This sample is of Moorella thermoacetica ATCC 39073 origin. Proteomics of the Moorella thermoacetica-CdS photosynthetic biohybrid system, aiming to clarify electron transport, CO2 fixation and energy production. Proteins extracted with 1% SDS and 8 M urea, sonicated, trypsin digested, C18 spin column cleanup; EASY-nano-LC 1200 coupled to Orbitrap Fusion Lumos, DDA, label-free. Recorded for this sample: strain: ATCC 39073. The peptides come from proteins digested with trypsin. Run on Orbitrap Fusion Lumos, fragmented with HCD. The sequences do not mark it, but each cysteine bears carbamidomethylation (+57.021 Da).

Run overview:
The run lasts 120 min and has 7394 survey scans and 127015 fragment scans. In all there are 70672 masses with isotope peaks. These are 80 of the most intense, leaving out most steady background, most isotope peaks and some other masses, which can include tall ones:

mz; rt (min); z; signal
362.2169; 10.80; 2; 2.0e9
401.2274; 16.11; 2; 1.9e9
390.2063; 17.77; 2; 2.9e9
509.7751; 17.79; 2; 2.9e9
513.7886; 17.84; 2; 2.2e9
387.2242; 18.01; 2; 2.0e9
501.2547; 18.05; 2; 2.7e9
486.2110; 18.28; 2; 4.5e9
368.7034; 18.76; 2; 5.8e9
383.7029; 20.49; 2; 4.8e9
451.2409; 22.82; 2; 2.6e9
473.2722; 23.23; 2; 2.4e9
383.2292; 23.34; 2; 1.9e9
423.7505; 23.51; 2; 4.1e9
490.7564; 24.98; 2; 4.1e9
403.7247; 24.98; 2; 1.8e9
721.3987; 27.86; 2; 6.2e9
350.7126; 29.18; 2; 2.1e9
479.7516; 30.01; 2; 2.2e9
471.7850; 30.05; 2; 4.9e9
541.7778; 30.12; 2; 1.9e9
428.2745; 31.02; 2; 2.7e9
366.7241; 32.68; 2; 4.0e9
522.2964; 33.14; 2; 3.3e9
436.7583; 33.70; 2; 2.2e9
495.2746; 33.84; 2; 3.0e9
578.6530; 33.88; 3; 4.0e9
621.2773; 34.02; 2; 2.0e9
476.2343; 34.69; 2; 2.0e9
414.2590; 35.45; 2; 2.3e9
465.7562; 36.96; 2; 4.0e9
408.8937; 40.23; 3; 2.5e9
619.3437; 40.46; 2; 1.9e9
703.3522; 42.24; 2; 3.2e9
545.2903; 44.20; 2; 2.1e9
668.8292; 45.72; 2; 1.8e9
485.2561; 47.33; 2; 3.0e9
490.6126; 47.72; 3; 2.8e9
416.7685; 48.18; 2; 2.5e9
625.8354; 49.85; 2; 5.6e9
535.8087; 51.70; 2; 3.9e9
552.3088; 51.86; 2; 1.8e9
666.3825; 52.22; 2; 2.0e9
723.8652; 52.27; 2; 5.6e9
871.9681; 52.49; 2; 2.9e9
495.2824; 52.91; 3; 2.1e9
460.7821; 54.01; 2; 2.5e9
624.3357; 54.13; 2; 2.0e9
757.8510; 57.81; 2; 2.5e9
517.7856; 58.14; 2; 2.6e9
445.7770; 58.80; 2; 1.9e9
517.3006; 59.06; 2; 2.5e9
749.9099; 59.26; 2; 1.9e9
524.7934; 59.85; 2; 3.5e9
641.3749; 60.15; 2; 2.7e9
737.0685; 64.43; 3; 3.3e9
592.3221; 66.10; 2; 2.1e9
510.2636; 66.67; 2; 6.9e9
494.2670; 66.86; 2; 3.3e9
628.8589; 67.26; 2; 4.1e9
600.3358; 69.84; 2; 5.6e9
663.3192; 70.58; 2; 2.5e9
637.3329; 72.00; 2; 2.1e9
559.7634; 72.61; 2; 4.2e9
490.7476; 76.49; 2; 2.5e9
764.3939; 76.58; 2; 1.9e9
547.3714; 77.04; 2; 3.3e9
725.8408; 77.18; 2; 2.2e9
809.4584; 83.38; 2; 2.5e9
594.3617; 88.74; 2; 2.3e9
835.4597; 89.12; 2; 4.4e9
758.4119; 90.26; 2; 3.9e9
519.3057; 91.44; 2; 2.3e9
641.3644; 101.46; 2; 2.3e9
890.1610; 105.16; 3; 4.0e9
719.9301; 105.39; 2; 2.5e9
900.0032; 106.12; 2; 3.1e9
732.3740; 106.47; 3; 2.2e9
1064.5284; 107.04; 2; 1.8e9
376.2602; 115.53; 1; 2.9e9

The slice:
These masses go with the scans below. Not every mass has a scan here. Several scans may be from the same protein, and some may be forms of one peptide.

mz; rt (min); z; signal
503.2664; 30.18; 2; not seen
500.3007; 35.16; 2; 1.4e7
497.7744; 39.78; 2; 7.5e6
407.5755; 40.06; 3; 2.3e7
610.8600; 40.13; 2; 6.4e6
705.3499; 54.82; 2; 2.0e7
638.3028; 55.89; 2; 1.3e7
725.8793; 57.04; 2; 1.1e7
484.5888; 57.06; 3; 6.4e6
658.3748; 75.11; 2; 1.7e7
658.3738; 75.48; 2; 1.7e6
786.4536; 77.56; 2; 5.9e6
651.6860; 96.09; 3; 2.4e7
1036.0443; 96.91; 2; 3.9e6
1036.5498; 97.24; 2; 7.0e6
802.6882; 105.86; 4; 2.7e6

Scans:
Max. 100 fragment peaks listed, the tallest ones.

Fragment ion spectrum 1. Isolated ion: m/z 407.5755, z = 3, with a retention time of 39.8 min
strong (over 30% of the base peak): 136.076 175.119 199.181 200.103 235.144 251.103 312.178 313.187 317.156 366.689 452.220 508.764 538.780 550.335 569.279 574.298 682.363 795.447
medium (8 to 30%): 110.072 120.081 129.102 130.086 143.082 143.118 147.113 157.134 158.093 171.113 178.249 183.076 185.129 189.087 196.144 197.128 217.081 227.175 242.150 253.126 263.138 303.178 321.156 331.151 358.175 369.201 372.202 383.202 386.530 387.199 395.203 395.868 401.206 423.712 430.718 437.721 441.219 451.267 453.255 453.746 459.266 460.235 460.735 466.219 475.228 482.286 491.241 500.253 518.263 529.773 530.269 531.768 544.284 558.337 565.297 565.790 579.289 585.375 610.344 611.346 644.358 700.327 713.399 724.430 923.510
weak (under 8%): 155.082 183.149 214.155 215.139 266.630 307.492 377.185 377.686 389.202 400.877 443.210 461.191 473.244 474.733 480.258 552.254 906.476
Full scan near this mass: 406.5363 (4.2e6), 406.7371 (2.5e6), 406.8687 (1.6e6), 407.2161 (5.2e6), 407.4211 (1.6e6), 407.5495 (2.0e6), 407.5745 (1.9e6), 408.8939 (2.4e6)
Leading candidate: ILAQIIQEHR (99%)
Peaks accounted for: y1 (175.119) | y2 (312.178) | y3 (441.219) | y4 (569.279) | y5 (682.363) | y6 (795.447) | y7 (923.510) | b2 (227.175) | y1-NH3 (158.093) | y4-NH3 (552.254) | y7-NH3 (906.476) | y7-H2O 2+ (453.255) | y7-NH3 2+ (453.746) | a2 (199.181) | LAQ internal (313.187) | immonium H (110.072)

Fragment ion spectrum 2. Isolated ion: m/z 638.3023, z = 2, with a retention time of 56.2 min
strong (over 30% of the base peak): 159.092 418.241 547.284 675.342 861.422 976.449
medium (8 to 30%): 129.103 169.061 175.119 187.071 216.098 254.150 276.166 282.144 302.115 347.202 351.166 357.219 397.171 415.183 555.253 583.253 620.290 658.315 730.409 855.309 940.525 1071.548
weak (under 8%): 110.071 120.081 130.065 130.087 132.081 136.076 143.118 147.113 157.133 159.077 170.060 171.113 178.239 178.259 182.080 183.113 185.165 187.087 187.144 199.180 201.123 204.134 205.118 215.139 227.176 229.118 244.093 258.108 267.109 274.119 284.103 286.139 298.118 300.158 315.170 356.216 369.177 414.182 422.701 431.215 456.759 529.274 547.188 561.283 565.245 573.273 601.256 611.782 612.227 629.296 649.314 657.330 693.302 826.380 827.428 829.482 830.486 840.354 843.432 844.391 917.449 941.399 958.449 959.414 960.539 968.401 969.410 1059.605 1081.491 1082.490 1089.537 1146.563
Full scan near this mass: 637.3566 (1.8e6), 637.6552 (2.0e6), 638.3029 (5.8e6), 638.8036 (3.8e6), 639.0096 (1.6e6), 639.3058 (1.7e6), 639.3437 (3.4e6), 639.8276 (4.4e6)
Leading candidate: EGLDWQEAATR (99%)
Peaks accounted for: y1 (175.119) | y2 (276.166) | y3 (347.202) | y4 (418.241) | y5 (547.284) | y6 (675.342) | y7 (861.422) | y7 2+ (431.215) | y8 (976.449) | y9 (1089.537) | y10 (1146.563) | b2 (187.071) | b3 (300.158) | b4 (415.183) | y5-H2O (529.274) | y6-H2O (657.330) | y6-NH3 (658.315) | y7-NH3 (844.391) | y7-NH3 2+ (422.701) | y8-NH3 (959.414) | b2-H2O (169.061) | b3-H2O (282.144) | b4-H2O (397.171) | b5-H2O (583.253) | b7-H2O (840.354) | a2 (159.077) | prec-H2O 2+ (629.296) | GL-CO internal (143.118) | GL internal (171.113) | LD-CO internal (201.123) | LD internal (229.118) | QE internal (258.108) | DW-CO internal (274.119) | GLD internal (286.139) | DW internal (302.115) | immonium W (159.092)

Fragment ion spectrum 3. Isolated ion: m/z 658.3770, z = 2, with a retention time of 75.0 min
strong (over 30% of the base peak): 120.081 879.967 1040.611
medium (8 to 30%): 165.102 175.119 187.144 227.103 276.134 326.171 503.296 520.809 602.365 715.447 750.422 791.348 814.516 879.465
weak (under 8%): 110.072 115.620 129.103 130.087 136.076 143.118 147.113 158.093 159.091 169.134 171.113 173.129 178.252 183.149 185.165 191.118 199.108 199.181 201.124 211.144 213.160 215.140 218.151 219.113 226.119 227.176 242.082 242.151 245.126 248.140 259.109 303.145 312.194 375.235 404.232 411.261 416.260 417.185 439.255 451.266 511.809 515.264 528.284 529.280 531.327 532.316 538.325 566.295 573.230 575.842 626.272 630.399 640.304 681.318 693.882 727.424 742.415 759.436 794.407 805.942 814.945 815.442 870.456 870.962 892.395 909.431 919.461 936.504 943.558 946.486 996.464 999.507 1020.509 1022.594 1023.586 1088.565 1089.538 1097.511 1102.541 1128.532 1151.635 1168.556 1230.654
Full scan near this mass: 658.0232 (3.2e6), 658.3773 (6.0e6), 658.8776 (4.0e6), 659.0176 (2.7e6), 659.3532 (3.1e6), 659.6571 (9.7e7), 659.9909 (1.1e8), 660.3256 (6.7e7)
Leading candidate: FQPEVLVSLQR (90%)
Peaks accounted for: y1 (175.119) | y3 (416.260) | y4 (503.296) | y5 (602.365) | y6 (715.447) | y7 (814.516) | y8 (943.558) | y9 (1040.611) | y9 2+ (520.809) | b2 (276.134) | y1-NH3 (158.093) | y9-H2O (1022.594) | y9-NH3 (1023.586) | y9-H2O 2+ (511.809) | y10-NH3 (1151.635) | b2-NH3 (259.109) | a2 (248.140) | SL-CO internal (173.129) | VL-CO internal (185.165) | PE-CO internal (199.108) | SL internal (201.124) | VL internal (213.160) | QP internal (226.119) | PE internal (227.103) | LQ internal (242.151) | PEV internal (326.171) | PEVL internal (439.255) | PEVLV internal (538.325) | immonium F (120.081)

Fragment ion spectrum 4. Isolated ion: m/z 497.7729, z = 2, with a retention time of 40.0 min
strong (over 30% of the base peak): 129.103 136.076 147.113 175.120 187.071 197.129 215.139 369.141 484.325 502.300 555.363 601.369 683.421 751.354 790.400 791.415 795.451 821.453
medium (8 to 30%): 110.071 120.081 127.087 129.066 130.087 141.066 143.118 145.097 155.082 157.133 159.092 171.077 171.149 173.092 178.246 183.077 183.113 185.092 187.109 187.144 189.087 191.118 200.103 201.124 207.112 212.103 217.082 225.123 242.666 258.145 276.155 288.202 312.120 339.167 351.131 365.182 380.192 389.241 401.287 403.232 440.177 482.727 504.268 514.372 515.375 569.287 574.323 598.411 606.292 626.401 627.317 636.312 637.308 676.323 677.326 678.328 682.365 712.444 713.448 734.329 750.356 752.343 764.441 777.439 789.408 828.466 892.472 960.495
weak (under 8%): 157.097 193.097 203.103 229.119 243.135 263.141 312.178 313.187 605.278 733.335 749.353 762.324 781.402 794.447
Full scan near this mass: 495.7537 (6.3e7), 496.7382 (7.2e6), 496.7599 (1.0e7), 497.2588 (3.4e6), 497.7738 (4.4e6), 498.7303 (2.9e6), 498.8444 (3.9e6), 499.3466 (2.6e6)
Against scan 1, the neutral mass is about 226.17 Da lighter. Recurring here: that scan's y1, y2, y4, y5 and y6.
Leading candidate: AQIIQEHR (60%)
Peaks accounted for: y1 (175.120) | y2 (312.178) | y4 (569.287) | y5 (682.365) | y6 (795.451) | b2 (200.103) | b3 (313.187) | y6-H2O (777.439) | b2-NH3 (183.077) | immonium H (110.071)

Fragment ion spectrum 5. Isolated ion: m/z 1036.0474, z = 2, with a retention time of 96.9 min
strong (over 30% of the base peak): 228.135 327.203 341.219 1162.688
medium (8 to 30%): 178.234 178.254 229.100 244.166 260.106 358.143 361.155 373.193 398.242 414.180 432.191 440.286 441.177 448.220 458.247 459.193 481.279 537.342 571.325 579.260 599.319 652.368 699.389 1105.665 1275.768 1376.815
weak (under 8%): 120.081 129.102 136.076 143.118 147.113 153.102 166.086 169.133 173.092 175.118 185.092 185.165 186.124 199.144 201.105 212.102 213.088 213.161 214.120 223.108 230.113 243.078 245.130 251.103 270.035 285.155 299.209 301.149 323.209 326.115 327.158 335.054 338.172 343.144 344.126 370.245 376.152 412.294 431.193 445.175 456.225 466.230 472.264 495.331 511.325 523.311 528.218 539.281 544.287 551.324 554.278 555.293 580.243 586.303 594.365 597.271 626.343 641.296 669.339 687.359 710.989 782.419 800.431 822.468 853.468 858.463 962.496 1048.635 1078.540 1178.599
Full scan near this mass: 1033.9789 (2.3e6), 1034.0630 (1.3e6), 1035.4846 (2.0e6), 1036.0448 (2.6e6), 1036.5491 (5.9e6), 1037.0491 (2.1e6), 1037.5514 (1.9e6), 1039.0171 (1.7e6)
Leading candidate: SYSPMETIGGGIIIDPVPPK (99%)
Peaks accounted for: y1 (147.113) | y2 (244.166) | y3 (341.219) | y4 (440.286) | y5 (537.342) | y6 (652.368) | y10 (1048.635) | y11 (1105.665) | y12 (1162.688) | y13 (1275.768) | y14 (1376.815) | b2 (251.103) | y1-H2O (129.102) | y3-H2O (323.209) | a2 (223.108) | IGG internal (228.135) | IGGG internal (285.155) | PME internal (358.143) | SPME internal (445.175) | PMET internal (459.193) | immonium Y (136.076)

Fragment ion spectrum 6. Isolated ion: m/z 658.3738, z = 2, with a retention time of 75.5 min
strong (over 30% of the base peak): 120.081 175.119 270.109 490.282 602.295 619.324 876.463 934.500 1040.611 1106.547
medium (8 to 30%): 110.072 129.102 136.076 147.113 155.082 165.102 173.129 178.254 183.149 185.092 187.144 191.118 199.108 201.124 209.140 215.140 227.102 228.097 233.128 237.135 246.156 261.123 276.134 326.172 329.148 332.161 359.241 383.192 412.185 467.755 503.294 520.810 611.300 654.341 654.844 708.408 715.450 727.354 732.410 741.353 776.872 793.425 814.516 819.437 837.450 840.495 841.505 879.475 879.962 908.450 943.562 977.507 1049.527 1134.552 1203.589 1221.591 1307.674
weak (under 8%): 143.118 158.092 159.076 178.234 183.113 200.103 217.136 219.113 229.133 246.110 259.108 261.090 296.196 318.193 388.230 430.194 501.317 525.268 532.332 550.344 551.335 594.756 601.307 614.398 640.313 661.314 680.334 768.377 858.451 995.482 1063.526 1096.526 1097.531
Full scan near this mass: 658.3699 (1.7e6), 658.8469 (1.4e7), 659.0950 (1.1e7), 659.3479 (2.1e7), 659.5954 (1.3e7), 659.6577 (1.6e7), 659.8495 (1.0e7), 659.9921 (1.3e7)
Same precursor as scan 3. The peaks in common include that scan's b2, y1, y4, y6, y7, y8, y9 and y9 2+.
Leading candidate: FQPEVLVSLQR (99%)
Peaks accounted for: y1 (175.119) | y4 (503.294) | y6 (715.450) | y7 (814.516) | y8 (943.562) | y9 (1040.611) | y9 2+ (520.810) | b2 (276.134) | b5 (601.307) | y1-NH3 (158.092) | b2-NH3 (259.108) | immonium F (120.081)
Looks chimeric with: LPGDPEGYLLSR [z=2] - b4 (383.192) | y6 (708.408) | y7 (837.450) | y8 (934.500) | y9 (1049.527) | y10 (1106.547)

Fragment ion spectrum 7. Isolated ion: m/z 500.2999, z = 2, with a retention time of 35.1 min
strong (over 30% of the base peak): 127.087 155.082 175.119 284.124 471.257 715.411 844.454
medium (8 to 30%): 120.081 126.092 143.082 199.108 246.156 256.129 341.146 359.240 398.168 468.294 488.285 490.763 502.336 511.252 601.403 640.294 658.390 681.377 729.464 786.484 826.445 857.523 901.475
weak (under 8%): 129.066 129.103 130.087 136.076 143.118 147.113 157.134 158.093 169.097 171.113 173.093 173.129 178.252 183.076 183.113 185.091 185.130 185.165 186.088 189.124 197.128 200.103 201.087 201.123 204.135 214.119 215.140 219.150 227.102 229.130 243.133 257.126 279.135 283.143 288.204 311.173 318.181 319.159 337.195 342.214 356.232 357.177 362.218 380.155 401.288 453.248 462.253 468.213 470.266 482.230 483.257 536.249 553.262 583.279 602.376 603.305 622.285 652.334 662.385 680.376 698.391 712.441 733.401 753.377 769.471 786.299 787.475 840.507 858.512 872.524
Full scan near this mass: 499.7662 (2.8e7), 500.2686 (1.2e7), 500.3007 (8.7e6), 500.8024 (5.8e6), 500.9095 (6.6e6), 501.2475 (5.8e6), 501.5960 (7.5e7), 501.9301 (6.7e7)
Leading candidate: AAAGQVTLLR (99%)
Peaks accounted for: y1 (175.119) | y2 (288.204) | y3 (401.288) | y4 (502.336) | y5 (601.403) | y6 (729.464) | y7 (786.484) | y8 (857.523) | b2 (143.082) | b3 (214.119) | y1-NH3 (158.093) | y6-NH3 (712.441) | y6-H2O 2+ (356.232)

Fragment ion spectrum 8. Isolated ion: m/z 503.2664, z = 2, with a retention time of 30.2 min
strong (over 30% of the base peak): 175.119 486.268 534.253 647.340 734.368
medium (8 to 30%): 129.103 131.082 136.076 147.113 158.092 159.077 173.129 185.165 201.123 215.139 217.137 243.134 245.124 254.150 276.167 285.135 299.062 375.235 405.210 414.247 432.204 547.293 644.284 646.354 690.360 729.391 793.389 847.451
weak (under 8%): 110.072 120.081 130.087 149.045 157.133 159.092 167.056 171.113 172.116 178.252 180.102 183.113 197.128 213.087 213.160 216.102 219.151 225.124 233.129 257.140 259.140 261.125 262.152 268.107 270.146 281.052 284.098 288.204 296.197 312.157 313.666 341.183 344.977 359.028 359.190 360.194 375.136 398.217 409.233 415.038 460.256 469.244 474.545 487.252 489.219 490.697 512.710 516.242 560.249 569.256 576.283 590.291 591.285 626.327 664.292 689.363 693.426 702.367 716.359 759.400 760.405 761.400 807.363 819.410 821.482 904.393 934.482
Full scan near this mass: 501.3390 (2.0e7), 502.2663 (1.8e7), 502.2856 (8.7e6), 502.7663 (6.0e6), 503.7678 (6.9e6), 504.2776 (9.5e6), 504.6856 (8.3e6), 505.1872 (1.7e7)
Leading candidate: ASLSLEETR (99%)
Peaks accounted for: y1 (175.119) | y2 (276.167) | y3 (405.210) | y4 (534.253) | y5 (647.340) | y6 (734.368) | y7 (847.451) | y8 (934.482) | b2 (159.077) | b4 (359.190) | y1-NH3 (158.092) | y2-NH3 (259.140) | y4-H2O (516.242) | y6-H2O (716.359) | b3-H2O (254.150) | b4-H2O (341.183) | a2 (131.082)

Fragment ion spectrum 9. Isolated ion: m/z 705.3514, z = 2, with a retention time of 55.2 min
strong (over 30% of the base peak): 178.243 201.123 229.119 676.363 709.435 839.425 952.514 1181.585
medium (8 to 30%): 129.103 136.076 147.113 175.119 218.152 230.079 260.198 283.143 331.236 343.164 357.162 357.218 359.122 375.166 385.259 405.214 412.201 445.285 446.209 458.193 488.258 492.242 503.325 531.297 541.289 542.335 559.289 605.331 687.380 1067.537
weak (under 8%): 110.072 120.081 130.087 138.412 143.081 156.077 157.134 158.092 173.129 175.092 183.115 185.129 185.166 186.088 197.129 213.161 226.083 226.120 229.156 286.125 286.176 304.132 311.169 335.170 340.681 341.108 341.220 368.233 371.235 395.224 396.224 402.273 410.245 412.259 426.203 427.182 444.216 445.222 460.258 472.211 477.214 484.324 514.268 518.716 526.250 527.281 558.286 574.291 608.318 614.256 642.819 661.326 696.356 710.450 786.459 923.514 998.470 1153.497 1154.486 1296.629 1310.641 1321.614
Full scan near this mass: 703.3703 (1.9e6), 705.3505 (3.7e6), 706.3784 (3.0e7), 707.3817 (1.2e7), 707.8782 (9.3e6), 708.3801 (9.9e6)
Leading candidate: VENDLYAISTER (99%)
Peaks accounted for: y1 (175.119) | y3 (405.214) | y4 (492.242) | y5 (605.331) | y6 (676.363) | y7 (839.425) | y8 (952.514) | y9 (1067.537) | y10 (1181.585) | y11 (1310.641) | b2 (229.119) | b3 (343.164) | b4 (458.193) | y1-NH3 (158.092) | a2 (201.123) | prec-H2O 2+ (696.356) | AI-CO internal (157.134) | AI internal (185.129) | ND internal (230.079) | END-H2O internal (341.108) | END internal (359.122) | immonium Y (136.076)

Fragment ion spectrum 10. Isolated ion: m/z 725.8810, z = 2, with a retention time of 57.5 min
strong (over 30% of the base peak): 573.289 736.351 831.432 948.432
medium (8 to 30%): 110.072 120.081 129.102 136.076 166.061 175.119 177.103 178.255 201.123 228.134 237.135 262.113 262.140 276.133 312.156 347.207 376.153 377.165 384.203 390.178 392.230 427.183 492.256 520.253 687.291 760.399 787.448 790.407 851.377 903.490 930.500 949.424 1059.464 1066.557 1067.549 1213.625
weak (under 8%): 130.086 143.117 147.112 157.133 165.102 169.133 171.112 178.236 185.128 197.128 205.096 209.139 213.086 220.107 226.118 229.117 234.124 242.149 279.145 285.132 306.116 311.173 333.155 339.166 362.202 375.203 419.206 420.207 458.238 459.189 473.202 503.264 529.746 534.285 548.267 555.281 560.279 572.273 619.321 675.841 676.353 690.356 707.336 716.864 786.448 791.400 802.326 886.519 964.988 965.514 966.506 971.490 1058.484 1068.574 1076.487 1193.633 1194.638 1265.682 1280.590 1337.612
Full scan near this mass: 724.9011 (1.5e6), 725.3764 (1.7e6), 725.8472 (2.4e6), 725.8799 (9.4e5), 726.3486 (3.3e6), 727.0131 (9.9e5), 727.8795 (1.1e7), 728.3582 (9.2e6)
Leading candidate: VHFYLGTSEALGR selected as M+1 (90%)
Peaks accounted for: y1 (175.119) | y8 (790.407) | y9 (903.490) | y10 (1066.557) | y11 (1213.625) | y12 2+ (675.841) | b2 (237.135) | b3 (384.203) | a2 (209.139) | prec-NH3 2+ (716.864) | immonium H (110.072) | immonium F (120.081) | immonium Y (136.076)

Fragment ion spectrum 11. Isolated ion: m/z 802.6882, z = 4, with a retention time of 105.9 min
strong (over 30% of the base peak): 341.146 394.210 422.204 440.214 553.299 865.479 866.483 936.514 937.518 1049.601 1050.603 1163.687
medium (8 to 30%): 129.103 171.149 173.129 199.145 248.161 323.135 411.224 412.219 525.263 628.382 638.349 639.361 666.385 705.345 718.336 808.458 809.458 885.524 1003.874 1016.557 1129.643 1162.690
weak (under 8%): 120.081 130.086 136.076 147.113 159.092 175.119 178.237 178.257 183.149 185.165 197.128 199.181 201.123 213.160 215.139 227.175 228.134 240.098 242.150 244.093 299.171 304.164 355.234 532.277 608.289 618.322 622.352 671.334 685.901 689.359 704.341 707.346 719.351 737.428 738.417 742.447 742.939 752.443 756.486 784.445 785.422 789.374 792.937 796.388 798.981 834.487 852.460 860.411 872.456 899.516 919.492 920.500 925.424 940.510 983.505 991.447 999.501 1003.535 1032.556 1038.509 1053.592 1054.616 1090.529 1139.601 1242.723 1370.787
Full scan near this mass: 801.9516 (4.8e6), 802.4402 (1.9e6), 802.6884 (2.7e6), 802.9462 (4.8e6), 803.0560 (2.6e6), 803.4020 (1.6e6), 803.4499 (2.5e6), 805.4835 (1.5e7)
Leading candidate: VVLLDRDELN(+0.98)GGEEALIQLLMEKPVVASR (75%)
Peaks accounted for: y1 (175.119) | y6 (628.382) | y7 (756.486) | y8 (885.524) | y9 (1016.557) | y10 (1129.643) | y11 (1242.723) | y12 (1370.787) | y12 2+ (685.901) | y13 2+ (742.447) | y14 2+ (798.981) | y15 2+ (834.487) | y27 3+ (1003.874) | b2 (199.145) | b8 (940.510) | b9 (1053.592) | b17 2+ (919.492) | b18 2+ (983.505) | a2 (171.149)

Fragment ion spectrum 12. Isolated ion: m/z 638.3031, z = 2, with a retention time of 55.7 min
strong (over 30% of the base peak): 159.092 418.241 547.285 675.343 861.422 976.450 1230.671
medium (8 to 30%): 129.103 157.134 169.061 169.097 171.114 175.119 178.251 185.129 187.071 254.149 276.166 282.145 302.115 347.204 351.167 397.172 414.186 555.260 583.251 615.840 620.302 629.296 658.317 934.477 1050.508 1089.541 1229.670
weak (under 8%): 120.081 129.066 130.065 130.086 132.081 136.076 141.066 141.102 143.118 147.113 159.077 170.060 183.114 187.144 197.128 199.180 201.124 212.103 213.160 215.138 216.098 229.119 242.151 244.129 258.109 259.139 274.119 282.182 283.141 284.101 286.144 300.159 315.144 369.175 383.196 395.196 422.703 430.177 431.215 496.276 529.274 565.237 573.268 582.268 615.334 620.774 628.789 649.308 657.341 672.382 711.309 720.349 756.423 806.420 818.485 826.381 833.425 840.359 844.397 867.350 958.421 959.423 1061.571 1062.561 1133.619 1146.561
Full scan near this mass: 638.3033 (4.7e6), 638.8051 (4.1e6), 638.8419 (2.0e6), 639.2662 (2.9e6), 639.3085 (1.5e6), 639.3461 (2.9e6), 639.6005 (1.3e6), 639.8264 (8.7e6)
Same precursor as scan 2. Shared peaks include that scan's y4, y5, y6, y7, y7 2+, y8, y9 and y10.
Leading candidate: EGLDWQEAATR (99%)
Peaks accounted for: y1 (175.119) | y2 (276.166) | y3 (347.204) | y4 (418.241) | y5 (547.285) | y6 (675.343) | y7 (861.422) | y7 2+ (431.215) | y8 (976.450) | y9 (1089.541) | y10 (1146.561) | b2 (187.071) | b3 (300.159) | y2-NH3 (259.139) | y5-H2O (529.274) | y6-NH3 (658.317) | y7-NH3 (844.397) | y7-NH3 2+ (422.703) | y8-NH3 (959.423) | b2-H2O (169.061) | b3-H2O (282.145) | b4-H2O (397.172) | b5-H2O (583.251) | b6-H2O (711.309) | b7-H2O (840.359) | a2 (159.077) | prec-H2O 2+ (629.296) | GL-CO internal (143.118) | GL internal (171.114) | LD-CO internal (201.124) | LD internal (229.119) | AAT internal (244.129) | QE internal (258.109) | DW-CO internal (274.119) | DW internal (302.115) | WQ internal (315.144) | immonium W (159.092)

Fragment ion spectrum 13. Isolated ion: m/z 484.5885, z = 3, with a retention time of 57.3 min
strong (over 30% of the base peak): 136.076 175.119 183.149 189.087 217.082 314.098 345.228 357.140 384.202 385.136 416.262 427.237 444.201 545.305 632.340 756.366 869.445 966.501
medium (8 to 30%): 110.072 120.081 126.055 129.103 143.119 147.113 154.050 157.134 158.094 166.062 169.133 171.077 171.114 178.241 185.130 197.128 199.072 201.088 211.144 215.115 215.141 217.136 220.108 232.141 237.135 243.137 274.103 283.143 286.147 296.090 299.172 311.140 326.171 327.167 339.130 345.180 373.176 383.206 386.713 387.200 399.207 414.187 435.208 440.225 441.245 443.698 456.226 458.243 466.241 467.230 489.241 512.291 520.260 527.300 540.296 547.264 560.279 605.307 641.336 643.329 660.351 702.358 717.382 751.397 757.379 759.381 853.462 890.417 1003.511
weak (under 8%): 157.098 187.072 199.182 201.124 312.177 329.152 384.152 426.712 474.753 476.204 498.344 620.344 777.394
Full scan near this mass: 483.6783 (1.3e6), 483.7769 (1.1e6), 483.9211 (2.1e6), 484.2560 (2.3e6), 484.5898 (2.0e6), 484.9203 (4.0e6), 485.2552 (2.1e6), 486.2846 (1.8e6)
Leading candidate: VHFYLGTSEALGR selected as M+2 (99%)
Peaks accounted for: y1 (175.119) | y2 (232.141) | y3 (345.228) | y4 (416.262) | y5 (545.305) | y6 (632.340) | b2 (237.135) | b3 (384.202) | b4 (547.264) | b5 (660.351) | y1-NH3 (158.094) | y2-NH3 (215.115) | y5-H2O (527.300) | immonium H (110.072) | immonium F (120.081) | immonium Y (136.076)

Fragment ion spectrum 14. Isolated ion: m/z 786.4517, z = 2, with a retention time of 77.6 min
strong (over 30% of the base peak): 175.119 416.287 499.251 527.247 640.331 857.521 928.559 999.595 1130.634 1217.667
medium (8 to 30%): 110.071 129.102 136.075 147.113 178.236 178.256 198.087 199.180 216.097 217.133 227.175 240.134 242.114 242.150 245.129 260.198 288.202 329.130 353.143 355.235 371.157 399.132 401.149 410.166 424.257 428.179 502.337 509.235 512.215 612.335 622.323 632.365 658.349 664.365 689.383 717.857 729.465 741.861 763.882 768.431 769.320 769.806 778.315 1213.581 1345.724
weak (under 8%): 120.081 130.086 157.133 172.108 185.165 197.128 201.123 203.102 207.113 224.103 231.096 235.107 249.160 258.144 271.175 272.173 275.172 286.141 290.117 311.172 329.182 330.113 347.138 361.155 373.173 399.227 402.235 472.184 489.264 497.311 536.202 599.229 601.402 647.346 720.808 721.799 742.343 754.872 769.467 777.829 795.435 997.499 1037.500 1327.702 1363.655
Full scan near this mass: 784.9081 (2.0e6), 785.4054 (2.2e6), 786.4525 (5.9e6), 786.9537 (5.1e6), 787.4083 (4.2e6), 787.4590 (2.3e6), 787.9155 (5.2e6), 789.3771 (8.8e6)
Compared with scan 7, the neutral mass is about 572.30 Da heavier. The peaks in common include scan 7's y1, y2, y4, y5, y6 and y8.
Leading candidate: LLQSMAAAGQVTLLR (99%)
Peaks accounted for: y1 (175.119) | y2 (288.202) | y4 (502.337) | y5 (601.402) | y6 (729.465) | y8 (857.521) | y9 (928.559) | y10 (999.595) | y11 (1130.634) | y12 (1217.667) | y13 (1345.724) | b2 (227.175) | b3 (355.235) | y2-NH3 (271.175) | y13-H2O (1327.702) | y13-H2O 2+ (664.365) | b4-H2O (424.257) | a2 (199.180) | SMA internal (290.117) | LQS-H2O internal (311.172) | QSM-H2O internal (329.130) | LQS internal (329.182) | QSM internal (347.138) | SMAA internal (361.155)

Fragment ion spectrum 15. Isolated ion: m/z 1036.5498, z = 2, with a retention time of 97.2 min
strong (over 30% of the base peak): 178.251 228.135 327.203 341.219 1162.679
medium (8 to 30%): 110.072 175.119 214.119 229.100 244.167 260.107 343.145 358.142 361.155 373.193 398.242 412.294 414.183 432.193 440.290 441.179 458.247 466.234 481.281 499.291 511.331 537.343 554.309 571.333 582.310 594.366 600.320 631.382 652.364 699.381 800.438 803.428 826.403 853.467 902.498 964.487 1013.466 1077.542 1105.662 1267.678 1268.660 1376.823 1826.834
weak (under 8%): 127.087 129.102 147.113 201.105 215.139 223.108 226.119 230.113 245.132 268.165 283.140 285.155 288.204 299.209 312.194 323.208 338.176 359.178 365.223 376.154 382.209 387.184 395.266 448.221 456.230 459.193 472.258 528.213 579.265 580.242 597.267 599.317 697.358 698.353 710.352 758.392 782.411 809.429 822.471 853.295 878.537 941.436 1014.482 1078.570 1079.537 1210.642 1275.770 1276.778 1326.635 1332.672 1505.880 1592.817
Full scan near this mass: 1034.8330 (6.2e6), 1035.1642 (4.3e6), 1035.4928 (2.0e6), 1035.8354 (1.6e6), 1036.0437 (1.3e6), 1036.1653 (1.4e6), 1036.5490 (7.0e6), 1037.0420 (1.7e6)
Leading candidate: SYSPMETIGGGIIIDPVPPK selected as M+1 (99%)
Peaks accounted for: y1 (147.113) | y2 (244.167) | y3 (341.219) | y4 (440.290) | y5 (537.343) | y6 (652.364) | y8 (878.537) | y11 (1105.662) | y12 (1162.679) | y13 (1275.770) | y14 (1376.823) | y15 (1505.880) | y1-H2O (129.102) | y3-H2O (323.208) | y18-NH3 2+ (902.498) | a2 (223.108) | IGG internal (228.135) | IGGG internal (285.155) | PME internal (358.142) | PMET internal (459.193) | y13 M+1 (1276.778)

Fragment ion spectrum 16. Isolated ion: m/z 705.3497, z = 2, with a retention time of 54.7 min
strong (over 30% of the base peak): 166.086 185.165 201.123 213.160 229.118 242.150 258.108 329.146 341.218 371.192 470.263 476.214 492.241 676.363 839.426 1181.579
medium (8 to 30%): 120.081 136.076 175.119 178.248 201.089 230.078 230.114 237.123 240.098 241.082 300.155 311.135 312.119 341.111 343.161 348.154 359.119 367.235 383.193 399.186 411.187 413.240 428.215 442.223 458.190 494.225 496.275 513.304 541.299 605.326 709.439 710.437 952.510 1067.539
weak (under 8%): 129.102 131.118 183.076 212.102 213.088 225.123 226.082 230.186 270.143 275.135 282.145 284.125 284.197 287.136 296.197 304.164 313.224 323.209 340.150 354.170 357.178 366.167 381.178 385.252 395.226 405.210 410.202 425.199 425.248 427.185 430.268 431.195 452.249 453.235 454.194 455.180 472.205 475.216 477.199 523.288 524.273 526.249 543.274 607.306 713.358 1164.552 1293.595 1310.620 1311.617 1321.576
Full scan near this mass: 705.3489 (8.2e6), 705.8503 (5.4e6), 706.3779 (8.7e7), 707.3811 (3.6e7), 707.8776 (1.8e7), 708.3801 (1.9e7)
The same precursor as scan 9 and at about the same time. Recurring here: scan 9's y4, y5, y6, y7, y8, y9, y10 and y11.
Leading candidate: VENDLYAISTER (99%)
Peaks accounted for: y1 (175.119) | y2 (304.164) | y3 (405.210) | y4 (492.241) | y5 (605.326) | y6 (676.363) | y7 (839.426) | y8 (952.510) | y9 (1067.539) | y10 (1181.579) | y11 (1310.620) | b2 (229.118) | b3 (343.161) | b4 (458.190) | y2-NH3 (287.136) | y4-NH3 (475.216) | y10-NH3 (1164.552) | y11-NH3 (1293.595) | a2 (201.123) | END-H2O internal (341.111) | END internal (359.119) | ENDL internal (472.205) | immonium Y (136.076) | y11 M+1 (1311.617)

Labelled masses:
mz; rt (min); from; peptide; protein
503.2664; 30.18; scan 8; ASLSLEETR; selB
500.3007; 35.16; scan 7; AAAGQVTLLR; selB
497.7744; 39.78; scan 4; AQIIQEHR (uncertain); selB, if the peptide is right
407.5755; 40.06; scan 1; ILAQIIQEHR; selB
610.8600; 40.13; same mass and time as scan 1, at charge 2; ILAQIIQEHR; selB
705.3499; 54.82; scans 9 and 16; VENDLYAISTER; selB
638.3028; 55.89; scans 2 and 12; EGLDWQEAATR; selB
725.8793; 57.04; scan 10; VHFYLGTSEALGR selected as M+1; selB
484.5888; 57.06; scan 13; VHFYLGTSEALGR selected as M+2; selB
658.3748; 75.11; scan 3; FQPEVLVSLQR; selB
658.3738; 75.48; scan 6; FQPEVLVSLQR; selB
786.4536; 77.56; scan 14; LLQSMAAAGQVTLLR; selB
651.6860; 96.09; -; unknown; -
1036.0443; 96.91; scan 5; SYSPMETIGGGIIIDPVPPK; selB
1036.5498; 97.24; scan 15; SYSPMETIGGGIIIDPVPPK selected as M+1; selB
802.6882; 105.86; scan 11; VVLLDRDELN(+0.98)GGEEALIQLLMEKPVVASR (uncertain); selB, if the peptide is right

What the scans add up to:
- Scans 1, 2, 3, 5, 6, 7, 8, 9, 10, 12, 13, 14, 15 and 16: 9 peptides of Selenocysteine-specific elongation factor (selB, Q46455). These scans cover residues 291-303, 340-359, 363-373, 382-411 and 413-439 of its 634 residues. Scans 4 and 11 may belong here too.